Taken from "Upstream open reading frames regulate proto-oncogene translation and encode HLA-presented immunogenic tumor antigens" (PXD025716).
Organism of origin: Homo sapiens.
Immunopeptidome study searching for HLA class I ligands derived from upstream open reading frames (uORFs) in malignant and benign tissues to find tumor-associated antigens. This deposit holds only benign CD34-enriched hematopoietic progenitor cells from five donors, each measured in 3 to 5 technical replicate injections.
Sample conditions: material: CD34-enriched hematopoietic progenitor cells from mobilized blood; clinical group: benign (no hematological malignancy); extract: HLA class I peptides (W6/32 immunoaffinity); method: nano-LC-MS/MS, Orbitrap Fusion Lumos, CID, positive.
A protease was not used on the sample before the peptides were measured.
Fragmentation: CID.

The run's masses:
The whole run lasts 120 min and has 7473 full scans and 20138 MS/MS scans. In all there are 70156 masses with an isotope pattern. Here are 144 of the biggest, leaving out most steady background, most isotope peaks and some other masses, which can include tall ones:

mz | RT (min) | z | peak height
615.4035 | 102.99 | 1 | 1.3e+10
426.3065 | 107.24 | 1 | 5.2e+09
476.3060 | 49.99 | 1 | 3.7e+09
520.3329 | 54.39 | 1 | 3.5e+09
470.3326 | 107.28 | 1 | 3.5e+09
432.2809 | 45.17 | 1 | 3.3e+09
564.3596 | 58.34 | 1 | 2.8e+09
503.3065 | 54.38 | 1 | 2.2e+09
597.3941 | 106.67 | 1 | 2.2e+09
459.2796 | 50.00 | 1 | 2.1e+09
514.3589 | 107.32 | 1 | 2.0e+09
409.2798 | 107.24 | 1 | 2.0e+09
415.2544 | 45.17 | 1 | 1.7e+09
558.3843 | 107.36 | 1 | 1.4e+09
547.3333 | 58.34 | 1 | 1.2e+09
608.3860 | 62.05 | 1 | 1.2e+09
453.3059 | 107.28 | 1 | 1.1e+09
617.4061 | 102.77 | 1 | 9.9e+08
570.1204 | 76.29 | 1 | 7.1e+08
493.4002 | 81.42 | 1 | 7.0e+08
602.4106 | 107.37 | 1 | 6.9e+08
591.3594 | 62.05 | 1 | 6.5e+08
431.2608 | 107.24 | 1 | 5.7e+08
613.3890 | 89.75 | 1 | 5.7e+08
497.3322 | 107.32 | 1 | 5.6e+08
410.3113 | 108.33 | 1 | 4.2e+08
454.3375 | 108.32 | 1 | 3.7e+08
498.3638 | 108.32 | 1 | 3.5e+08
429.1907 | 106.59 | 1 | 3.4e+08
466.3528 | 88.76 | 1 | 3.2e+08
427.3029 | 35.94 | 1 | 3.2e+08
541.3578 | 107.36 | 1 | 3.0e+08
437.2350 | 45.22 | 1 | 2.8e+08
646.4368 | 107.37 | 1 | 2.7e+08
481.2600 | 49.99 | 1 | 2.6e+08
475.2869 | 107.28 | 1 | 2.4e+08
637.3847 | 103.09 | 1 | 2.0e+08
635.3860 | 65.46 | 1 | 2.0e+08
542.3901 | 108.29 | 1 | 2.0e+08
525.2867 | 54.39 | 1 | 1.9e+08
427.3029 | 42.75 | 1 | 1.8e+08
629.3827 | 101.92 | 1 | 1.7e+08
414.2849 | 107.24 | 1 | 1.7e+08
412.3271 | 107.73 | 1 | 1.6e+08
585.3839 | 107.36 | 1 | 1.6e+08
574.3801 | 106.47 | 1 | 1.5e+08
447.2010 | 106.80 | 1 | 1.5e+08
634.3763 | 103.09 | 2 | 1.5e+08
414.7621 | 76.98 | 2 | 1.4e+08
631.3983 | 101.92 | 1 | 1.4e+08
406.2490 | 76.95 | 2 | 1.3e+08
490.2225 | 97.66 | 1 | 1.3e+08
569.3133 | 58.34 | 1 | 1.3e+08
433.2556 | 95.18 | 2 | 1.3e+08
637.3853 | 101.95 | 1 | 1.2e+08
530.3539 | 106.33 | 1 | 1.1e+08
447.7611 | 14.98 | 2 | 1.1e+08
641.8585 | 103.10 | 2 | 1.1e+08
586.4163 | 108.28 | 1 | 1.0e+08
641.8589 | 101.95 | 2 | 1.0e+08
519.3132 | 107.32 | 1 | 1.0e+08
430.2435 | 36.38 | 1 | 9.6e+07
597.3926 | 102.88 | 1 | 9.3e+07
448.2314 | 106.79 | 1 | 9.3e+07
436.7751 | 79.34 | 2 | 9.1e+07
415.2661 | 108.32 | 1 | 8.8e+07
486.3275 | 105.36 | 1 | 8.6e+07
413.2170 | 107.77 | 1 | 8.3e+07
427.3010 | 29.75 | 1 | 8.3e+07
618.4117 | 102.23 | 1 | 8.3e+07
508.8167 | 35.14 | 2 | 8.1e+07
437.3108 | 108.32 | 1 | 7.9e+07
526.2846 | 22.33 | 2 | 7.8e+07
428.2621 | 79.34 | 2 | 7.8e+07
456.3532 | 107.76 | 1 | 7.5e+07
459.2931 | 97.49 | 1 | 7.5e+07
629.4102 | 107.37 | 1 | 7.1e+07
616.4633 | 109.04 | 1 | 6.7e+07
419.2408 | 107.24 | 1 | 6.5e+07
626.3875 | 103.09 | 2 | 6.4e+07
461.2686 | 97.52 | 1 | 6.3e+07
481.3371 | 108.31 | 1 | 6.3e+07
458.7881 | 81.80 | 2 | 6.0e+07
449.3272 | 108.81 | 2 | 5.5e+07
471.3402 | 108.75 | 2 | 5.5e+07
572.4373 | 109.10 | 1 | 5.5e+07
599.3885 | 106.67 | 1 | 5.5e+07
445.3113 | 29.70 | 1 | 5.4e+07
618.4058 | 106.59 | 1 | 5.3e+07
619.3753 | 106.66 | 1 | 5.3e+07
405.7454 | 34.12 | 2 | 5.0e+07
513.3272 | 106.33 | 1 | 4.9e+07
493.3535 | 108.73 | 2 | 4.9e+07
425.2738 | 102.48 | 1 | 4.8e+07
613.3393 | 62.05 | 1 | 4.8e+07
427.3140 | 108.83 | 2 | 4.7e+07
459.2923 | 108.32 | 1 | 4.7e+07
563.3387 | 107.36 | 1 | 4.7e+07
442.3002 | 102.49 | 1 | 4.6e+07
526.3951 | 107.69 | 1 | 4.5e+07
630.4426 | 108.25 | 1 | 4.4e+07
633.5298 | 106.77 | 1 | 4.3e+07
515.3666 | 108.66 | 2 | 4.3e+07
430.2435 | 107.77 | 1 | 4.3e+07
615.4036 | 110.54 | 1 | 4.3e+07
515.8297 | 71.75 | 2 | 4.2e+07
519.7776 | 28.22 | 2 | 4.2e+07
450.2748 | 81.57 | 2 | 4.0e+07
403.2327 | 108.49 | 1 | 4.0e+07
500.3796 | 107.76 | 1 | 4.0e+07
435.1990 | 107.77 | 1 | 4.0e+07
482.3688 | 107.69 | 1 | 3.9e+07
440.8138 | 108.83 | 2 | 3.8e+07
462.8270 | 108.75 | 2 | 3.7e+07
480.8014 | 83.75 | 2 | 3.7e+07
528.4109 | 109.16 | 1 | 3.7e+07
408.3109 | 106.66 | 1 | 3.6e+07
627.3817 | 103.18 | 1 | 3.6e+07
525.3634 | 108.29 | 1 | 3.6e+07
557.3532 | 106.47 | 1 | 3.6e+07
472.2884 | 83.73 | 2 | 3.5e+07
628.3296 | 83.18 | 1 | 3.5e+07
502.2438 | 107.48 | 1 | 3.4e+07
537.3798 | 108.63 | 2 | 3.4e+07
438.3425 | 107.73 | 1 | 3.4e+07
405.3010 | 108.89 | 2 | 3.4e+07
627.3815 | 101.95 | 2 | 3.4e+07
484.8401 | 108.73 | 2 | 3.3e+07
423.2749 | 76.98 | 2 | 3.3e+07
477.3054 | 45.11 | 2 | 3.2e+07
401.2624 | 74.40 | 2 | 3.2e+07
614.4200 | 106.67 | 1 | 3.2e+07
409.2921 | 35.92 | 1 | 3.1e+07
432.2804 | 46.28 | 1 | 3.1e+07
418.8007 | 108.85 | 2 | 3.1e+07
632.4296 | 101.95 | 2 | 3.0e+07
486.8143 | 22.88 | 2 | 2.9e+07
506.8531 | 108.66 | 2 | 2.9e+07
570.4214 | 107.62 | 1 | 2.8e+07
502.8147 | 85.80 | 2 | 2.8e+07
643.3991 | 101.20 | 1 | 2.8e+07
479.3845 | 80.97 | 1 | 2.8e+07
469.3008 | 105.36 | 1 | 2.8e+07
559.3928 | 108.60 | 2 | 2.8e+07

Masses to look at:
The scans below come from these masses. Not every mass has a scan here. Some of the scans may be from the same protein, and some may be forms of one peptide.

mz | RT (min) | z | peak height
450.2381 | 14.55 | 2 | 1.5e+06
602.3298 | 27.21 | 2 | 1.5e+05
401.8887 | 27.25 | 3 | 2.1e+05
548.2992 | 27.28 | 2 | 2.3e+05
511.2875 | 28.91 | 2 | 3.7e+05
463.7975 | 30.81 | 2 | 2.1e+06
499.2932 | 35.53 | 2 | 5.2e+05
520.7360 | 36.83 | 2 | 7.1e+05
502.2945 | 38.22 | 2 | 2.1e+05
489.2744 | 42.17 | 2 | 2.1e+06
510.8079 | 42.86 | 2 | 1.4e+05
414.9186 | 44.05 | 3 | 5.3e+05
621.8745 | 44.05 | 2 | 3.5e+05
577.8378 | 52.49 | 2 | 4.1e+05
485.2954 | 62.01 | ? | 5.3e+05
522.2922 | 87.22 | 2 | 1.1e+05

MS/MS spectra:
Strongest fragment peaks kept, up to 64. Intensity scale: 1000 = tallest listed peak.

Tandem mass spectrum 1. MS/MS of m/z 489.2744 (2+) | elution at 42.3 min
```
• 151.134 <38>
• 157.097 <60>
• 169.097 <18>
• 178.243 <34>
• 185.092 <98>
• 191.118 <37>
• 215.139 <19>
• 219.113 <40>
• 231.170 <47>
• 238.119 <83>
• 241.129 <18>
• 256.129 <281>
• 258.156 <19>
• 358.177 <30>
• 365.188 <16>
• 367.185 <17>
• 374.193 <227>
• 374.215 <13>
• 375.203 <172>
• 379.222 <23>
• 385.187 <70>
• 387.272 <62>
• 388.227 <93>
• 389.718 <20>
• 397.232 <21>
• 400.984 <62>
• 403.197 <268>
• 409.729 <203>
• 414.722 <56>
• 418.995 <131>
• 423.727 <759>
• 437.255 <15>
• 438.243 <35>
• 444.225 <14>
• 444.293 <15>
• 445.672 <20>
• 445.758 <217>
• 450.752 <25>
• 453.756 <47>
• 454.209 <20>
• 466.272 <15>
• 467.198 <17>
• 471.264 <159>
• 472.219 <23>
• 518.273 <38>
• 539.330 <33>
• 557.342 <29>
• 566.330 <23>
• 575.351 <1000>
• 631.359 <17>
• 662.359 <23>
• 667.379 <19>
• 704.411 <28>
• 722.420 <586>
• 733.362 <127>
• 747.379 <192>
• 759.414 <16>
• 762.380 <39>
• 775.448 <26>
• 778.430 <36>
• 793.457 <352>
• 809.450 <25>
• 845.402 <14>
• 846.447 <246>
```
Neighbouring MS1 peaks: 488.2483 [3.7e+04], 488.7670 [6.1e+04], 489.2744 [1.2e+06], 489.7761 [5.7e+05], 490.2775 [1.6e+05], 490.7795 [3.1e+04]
Peak labels: 575.351 = y5 | 423.727 = b8++ | 722.420 = y6 | 793.457 = y7 | 256.129 = b3 | 403.197 = b4 | 846.447 = b8 | 374.193 = b7++ | 445.758 = y8++ | 747.379 = b7 | 375.203 = a4 | 185.092 = b2 | 388.227 = y7-H2O++ | 238.119 = b3-H2O | 385.187 = b4-H2O | 387.272 = y3 | 157.097 = a2 | 414.722 = b8-H2O++ | 231.170 = y2 | 219.113 = AF internal | 191.118 = AF-CO internal | 557.342 = y5-H2O | 704.411 = y6-H2O | 775.448 = y7-H2O | 472.219 = b5-H2O | 397.232 = y7++ | 258.156 = TR internal | 365.188 = b7-H2O++
Assignment: SPAFSTRVL, fairly high
Likely interfering peptide: APAATPHLSL, 2+, precursor 489.27. Ions: 169.097 = b2 | 566.330 = y5 | 667.379 = y6 | 759.414 = b8 | 809.450 = y8

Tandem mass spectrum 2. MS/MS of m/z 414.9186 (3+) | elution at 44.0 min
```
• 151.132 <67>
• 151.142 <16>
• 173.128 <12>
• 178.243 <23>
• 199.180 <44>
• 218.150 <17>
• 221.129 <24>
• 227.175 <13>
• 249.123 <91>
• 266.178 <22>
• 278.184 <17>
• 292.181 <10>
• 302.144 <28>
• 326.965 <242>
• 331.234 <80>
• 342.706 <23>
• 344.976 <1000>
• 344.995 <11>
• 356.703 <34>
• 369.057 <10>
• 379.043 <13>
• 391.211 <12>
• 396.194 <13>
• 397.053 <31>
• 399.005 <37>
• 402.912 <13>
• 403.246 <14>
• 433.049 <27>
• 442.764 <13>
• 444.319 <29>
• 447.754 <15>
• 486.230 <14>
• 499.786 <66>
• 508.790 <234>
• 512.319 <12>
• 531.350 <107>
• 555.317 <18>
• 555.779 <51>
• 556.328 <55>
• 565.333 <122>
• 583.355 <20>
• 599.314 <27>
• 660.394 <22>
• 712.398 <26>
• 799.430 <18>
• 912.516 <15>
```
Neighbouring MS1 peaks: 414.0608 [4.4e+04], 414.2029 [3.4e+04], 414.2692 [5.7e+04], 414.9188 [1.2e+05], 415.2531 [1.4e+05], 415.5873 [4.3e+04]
Peak labels: 508.790 = y9++ | 565.333 = y10++ | 531.350 = y5 | 331.234 = y3 | 499.786 = y9-H2O++ | 556.328 = y10-H2O++ | 199.180 = a2 | 356.703 = b6++ | 444.319 = y4 | 712.398 = b6 | 266.178 = y5++ | 660.394 = y6 | 583.355 = b5 | 799.430 = b7 | 218.150 = y2 | 447.754 = b8-H2O++ | 912.516 = b8 | 486.230 = REAE internal | 227.175 = b2 | 391.211 = b7-H2O++ | 512.319 = b4 | 292.181 = b5++
Assignment: LLREAESLIAK, high

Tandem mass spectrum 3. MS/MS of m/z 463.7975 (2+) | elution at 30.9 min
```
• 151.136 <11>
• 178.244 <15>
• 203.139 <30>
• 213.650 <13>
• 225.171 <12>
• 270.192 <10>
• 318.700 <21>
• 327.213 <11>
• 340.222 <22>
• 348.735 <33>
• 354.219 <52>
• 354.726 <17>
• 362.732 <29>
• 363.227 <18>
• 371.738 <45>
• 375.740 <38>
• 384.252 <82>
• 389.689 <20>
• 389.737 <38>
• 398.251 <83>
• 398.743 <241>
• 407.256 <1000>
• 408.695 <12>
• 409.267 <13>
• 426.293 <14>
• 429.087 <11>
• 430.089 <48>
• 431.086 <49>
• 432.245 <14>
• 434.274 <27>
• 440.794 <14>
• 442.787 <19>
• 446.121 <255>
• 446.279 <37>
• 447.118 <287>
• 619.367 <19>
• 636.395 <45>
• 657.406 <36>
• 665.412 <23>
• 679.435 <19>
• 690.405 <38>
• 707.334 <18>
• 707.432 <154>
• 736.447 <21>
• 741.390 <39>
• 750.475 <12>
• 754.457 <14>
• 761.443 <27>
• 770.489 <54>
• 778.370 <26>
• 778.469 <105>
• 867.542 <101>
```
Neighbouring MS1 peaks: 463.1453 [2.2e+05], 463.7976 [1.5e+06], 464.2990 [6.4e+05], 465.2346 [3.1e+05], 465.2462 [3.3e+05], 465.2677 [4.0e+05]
Peak labels: nothing assigned
Assignment: no confident match

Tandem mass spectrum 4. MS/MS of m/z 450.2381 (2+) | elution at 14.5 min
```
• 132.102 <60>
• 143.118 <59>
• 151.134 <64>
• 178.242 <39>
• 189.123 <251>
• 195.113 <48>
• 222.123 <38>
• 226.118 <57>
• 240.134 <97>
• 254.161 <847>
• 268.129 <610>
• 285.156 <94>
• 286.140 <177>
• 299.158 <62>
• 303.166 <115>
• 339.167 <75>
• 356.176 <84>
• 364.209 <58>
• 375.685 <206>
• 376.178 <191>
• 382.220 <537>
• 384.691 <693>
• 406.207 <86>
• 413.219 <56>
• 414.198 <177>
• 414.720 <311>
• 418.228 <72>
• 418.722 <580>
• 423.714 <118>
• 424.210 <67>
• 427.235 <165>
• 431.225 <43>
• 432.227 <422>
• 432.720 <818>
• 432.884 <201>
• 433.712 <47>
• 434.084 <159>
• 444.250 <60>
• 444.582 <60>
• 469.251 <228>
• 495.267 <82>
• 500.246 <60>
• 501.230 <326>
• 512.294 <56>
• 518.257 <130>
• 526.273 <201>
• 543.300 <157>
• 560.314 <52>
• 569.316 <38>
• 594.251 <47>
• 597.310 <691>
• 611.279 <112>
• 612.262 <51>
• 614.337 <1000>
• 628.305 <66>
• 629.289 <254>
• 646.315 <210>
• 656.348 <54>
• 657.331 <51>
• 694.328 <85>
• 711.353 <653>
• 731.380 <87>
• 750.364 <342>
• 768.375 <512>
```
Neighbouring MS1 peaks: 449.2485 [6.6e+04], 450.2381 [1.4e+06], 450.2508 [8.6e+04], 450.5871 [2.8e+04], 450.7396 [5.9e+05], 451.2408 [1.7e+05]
Peak labels: 254.161 = b2 | 384.691 = b8++ | 597.310 = b6 | 711.353 = b7 | 382.220 = b3 | 768.375 = b8 | 750.364 = b8-H2O | 501.230 = y6-NH3 | 629.289 = y7-NH3 | 189.123 = y2 | 469.251 = b4 | 646.315 = y7 | 375.685 = b8-H2O++ | 526.273 = b5 | 376.178 = b8-NH3++ | 286.140 = y3-NH3 | 414.198 = y5-NH3 | 518.257 = y6 | 303.166 = y3 | 285.156 = y3-H2O | 694.328 = b7-NH3 | 356.176 = b7++ | 628.305 = y7-H2O | 299.158 = b6++ | 500.246 = y6-H2O | 132.102 = y1 | 364.209 = b3-H2O | 226.118 = PQ internal | 431.225 = y5 | 569.316 = a6
Assignment: RPQSGANGL, high

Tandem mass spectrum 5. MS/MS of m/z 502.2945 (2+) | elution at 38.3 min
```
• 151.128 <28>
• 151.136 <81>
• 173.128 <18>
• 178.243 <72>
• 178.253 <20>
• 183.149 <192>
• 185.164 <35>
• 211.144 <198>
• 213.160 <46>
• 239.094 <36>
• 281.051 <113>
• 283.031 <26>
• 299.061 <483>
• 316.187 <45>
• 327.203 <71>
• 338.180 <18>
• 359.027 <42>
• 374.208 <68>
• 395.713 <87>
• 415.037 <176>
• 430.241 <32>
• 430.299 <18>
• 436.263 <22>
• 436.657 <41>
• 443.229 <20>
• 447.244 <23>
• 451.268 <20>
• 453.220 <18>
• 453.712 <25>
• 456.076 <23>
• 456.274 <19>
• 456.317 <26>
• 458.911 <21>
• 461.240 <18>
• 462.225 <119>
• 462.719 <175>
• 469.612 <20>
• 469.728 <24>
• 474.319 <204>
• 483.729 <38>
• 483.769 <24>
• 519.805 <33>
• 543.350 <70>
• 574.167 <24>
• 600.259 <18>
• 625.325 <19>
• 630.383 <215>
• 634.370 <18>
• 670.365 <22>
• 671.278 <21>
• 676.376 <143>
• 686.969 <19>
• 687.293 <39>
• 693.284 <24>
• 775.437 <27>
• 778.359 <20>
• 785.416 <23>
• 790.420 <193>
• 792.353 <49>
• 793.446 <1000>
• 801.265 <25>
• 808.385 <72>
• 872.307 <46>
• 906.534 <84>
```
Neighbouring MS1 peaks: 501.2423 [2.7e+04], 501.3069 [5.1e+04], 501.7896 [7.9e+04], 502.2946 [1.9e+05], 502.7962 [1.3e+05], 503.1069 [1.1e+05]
Peak labels: 793.446 = y7 | 630.383 = y6 | 211.144 = b2 | 183.149 = a2 | 906.534 = y8 | 543.350 = y5 | 374.208 = b3 | 775.437 = y7-H2O | 456.317 = y4 | 443.229 = b4-H2O | 461.240 = b4
Assignment: PLYSSPIVK, high

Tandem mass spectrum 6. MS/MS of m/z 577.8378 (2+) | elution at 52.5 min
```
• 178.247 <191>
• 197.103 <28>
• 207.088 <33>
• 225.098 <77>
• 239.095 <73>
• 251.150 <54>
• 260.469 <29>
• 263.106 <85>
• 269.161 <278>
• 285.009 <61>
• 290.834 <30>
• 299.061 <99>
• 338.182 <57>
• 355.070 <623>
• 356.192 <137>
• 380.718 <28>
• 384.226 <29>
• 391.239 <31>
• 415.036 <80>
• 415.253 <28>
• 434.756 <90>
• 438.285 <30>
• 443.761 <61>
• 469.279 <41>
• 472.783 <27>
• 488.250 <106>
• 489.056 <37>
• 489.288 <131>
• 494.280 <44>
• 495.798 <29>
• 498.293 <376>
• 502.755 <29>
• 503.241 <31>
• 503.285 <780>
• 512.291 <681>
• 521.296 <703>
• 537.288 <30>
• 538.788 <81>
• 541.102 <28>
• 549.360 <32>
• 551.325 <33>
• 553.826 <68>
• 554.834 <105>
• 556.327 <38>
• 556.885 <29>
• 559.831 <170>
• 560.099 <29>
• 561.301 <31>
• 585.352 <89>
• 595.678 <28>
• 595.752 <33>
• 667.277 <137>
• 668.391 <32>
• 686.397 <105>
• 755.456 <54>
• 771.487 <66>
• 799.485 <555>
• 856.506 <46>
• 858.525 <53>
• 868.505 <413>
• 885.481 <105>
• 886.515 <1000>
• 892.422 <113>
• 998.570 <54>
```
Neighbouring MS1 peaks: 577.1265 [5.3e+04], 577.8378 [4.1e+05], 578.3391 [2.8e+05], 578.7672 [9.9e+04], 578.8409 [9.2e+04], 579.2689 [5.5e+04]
Peak labels: 886.515 = b8 | 503.285 = b9-H2O++ | 512.291 = b9++ | 799.485 = b7 | 868.505 = b8-H2O | 269.161 = y2 | 356.192 = y3 | 686.397 = b6 | 885.481 = y8 | 434.756 = b8-H2O++ | 585.352 = b5 | 225.098 = SH internal | 771.487 = a7 | 443.761 = b8++ | 338.182 = y3-H2O | 998.570 = y9 | 251.150 = y2-H2O | 858.525 = a8 | 469.279 = y4 | 207.088 = SH-H2O internal | 668.391 = b6-H2O | 391.239 = b7-H2O++ | 438.285 = b4 | 197.103 = SH-CO internal
Assignment: RLPAFTLSHL, high

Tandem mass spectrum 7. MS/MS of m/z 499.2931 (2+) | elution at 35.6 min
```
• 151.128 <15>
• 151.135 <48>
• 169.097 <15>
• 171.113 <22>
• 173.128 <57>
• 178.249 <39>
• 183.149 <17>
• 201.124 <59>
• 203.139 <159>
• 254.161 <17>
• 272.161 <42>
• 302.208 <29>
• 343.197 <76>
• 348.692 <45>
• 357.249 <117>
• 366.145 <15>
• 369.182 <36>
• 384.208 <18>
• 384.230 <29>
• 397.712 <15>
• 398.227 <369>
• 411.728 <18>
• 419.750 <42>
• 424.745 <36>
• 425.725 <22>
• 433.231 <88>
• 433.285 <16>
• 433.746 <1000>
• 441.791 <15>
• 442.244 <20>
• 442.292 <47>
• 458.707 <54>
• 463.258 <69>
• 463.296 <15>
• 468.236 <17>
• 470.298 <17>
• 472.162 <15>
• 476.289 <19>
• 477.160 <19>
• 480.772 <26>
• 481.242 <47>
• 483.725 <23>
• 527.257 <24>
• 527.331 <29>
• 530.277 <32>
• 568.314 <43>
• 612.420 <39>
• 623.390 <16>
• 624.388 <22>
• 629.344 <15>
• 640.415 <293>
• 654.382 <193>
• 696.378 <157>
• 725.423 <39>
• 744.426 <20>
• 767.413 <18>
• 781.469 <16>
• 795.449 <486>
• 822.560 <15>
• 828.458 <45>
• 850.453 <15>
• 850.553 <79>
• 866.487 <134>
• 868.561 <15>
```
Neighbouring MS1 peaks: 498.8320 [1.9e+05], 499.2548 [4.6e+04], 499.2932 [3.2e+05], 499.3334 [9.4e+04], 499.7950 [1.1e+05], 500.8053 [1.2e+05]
Peak labels: 433.746 = b10++ | 795.449 = b9 | 398.227 = b9++ | 203.139 = y2 | 696.378 = b8 | 866.487 = b10 | 348.692 = b8++ | 424.745 = b10-H2O++ | 302.208 = y3 | 171.113 = AV internal | 744.426 = y9 | 254.161 = b2
Assignment: RPTGGVGAVAL, high

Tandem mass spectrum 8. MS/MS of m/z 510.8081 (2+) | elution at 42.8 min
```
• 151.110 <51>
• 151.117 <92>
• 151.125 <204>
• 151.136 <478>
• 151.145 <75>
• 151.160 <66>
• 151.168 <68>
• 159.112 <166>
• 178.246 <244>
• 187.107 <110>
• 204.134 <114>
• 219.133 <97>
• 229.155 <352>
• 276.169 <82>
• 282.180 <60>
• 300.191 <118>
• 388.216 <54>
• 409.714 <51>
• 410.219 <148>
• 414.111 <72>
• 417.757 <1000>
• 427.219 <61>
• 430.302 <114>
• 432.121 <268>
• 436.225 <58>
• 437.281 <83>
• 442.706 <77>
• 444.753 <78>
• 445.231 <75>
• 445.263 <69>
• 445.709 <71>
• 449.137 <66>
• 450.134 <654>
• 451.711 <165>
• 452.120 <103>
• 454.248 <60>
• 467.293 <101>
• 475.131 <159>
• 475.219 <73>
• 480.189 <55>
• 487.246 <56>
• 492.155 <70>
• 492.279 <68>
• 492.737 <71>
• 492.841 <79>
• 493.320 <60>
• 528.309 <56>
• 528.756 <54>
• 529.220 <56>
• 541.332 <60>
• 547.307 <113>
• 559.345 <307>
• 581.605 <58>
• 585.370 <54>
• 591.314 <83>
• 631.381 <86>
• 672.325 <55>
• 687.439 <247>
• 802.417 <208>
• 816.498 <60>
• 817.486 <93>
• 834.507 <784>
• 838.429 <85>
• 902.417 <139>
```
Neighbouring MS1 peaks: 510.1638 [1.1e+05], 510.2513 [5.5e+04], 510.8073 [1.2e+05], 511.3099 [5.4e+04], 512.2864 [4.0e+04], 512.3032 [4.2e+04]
Peak labels: 417.757 = y7++ | 834.507 = y7 | 559.345 = y5 | 687.439 = y6 | 159.112 = a2 | 300.191 = y3-NH3 | 204.134 = y2 | 430.302 = y4 | 187.107 = b2 | 467.293 = y8++ | 817.486 = b7 | 591.314 = b5 | 816.498 = y7-H2O | 541.332 = y5-H2O
Assignment: SVFKELLGK, high

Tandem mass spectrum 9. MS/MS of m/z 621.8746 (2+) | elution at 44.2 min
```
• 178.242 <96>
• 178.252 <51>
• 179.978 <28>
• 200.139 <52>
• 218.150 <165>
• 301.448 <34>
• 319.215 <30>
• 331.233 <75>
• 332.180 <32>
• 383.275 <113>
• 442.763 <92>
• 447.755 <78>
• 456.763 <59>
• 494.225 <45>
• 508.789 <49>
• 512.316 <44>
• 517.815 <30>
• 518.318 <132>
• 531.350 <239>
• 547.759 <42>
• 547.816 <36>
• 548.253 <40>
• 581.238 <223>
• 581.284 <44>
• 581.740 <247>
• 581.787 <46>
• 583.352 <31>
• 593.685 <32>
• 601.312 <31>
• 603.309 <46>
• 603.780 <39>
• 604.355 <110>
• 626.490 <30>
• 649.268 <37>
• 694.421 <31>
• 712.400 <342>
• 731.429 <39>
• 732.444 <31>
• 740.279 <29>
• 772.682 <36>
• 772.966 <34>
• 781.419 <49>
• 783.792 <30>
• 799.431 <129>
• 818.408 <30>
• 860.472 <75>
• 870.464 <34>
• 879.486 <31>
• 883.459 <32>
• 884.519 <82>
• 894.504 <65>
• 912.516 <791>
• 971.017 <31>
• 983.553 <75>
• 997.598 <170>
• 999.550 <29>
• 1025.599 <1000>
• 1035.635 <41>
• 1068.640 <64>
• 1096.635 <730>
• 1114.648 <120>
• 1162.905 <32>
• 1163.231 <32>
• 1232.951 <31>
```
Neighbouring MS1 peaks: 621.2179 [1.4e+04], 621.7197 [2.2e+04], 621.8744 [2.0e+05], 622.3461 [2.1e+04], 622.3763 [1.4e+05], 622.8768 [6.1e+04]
Same neutral mass as scan 2, at another charge and at about the same time. The peaks in common include scan 2's b5, b6, b7, b8, y2, y3, y5 and y9++.
Peak labels: 1025.599 = b9 | 912.516 = b8 | 1096.635 = b10 | 712.400 = b6 | 531.350 = y5 | 997.598 = a9 | 218.150 = y2 | 799.431 = b7 | 383.275 = b3 | 884.519 = a8 | 447.755 = b8-H2O++ | 860.472 = y8 | 331.233 = y3 | 894.504 = b8-H2O | 1068.640 = a10 | 456.763 = b8++ | 200.139 = y2-H2O | 508.789 = y9++ | 781.419 = b7-H2O | 512.316 = b4 | 731.429 = y7 | 583.352 = b5 | 999.550 = y9-NH3
Assignment: LLREAESLIAK, high

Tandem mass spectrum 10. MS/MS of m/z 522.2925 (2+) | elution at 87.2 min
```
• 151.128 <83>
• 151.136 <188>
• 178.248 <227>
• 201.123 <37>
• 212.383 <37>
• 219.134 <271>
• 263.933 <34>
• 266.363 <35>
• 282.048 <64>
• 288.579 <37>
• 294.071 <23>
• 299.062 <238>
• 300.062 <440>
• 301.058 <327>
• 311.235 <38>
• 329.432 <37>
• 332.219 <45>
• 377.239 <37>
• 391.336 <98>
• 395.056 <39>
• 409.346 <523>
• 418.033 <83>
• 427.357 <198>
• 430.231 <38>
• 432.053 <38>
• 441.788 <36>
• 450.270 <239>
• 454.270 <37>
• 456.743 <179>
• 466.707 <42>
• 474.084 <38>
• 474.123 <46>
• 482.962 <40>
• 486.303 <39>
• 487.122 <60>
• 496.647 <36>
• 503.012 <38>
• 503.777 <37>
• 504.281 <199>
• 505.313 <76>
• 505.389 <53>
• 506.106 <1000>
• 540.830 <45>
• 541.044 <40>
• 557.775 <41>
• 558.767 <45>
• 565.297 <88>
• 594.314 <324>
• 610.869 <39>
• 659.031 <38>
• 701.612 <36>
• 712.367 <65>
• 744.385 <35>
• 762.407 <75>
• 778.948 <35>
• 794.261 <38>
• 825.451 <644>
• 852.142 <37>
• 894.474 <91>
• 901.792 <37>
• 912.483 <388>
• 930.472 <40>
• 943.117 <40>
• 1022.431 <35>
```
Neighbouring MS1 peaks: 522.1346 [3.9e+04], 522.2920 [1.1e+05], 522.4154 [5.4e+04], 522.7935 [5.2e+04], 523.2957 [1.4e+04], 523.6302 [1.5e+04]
Peak labels: 825.451 = b8 | 912.483 = b9 | 594.314 = y5 | 219.134 = y2 | 450.270 = b5 | 894.474 = b9-H2O | 565.297 = b6 | 762.407 = y7 | 712.367 = b7 | 332.219 = y3 | 201.123 = y2-H2O
Assignment: LPAPADFLSL, high

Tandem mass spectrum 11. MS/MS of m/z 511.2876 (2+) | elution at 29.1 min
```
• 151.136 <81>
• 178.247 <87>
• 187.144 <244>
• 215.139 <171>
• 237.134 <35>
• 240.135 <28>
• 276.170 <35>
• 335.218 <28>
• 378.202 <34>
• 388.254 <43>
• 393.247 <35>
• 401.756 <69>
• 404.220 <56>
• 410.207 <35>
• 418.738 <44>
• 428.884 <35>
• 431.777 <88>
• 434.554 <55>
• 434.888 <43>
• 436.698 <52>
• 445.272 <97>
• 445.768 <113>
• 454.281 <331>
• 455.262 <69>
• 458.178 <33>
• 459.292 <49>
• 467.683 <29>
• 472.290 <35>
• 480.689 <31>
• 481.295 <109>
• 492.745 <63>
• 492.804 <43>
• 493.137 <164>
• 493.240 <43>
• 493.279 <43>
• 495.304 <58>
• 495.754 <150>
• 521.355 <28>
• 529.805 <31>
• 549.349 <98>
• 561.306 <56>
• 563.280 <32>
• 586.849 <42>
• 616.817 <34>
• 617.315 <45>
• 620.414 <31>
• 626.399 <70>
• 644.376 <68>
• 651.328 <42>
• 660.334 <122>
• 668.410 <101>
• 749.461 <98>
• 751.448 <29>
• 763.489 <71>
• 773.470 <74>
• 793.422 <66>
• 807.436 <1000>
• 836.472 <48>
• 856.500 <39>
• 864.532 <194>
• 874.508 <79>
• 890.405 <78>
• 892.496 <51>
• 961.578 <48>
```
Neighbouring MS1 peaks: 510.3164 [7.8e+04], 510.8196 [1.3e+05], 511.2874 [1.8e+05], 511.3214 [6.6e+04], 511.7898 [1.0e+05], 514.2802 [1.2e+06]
Peak labels: 807.436 = y7 | 187.144 = a2 | 215.139 = b2 | 644.376 = y6 | 404.220 = y7++ | 459.292 = y4 | 388.254 = y3 | 378.202 = b3 | 563.280 = b5
Assignment: TIYNAAIQK, high
Likely interfering peptide: RPVPVPRSL, 2+, precursor 510.82. Ions: 472.290 = y4 | 549.349 = b5 | 668.410 = y6 | 864.532 = y8

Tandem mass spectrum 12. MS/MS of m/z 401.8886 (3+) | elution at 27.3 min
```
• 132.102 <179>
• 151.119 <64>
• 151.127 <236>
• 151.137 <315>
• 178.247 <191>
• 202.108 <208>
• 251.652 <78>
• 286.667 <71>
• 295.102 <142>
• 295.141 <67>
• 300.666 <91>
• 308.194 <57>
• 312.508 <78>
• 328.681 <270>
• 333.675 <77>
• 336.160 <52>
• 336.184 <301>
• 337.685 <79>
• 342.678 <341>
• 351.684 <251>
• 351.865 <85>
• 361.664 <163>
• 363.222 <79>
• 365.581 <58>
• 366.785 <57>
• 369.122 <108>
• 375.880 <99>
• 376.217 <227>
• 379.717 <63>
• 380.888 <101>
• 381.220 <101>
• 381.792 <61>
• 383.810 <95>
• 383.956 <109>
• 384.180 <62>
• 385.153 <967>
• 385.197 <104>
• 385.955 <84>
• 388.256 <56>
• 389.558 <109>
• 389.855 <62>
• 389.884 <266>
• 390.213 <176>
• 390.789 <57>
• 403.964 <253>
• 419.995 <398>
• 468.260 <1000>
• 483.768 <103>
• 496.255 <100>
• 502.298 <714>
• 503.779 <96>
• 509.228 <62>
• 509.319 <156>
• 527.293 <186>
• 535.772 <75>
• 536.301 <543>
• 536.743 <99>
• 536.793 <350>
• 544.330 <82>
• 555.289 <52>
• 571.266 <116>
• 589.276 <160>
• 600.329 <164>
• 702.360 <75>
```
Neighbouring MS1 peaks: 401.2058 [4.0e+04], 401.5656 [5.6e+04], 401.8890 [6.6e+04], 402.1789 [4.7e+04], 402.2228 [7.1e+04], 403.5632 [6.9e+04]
Peak labels: 502.298 = y4 | 342.678 = b6-H2O++ | 351.684 = b6++ | 132.102 = y1 | 589.276 = b5 | 571.266 = b5-H2O | 251.652 = y4++ | 702.360 = b6 | 295.141 = b5++ | 308.194 = y5++ | 388.256 = y3
Assignment: RMAETLNQKL, fairly high

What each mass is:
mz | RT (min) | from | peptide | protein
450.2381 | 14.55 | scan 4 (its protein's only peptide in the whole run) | RPQSGANGL | ARLN (rests on one peptide)
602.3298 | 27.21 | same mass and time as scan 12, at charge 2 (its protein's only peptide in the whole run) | RMAETLNQKL | CDH26 (rests on one peptide)
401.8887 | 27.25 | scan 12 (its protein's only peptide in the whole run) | RMAETLNQKL | CDH26 (rests on one peptide)
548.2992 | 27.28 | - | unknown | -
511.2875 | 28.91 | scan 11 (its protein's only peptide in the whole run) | TIYNAAIQK | PRMT9 (rests on one peptide)
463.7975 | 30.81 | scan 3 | unknown | -
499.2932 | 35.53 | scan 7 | RPTGGVGAVAL | HMGCS1
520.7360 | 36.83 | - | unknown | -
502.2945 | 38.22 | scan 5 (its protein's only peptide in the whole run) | PLYSSPIVK | LIPE (rests on one peptide)
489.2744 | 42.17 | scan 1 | SPAFSTRVL | SND1
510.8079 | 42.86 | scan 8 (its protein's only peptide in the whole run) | SVFKELLGK | ARHGAP4 (rests on one peptide)
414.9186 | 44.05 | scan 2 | LLREAESLIAK | CCT2
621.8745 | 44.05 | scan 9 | LLREAESLIAK | CCT2
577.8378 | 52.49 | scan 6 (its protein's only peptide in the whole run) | RLPAFTLSHL | NCLN (rests on one peptide)
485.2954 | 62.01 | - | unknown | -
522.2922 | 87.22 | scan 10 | LPAPADFLSL | EDC4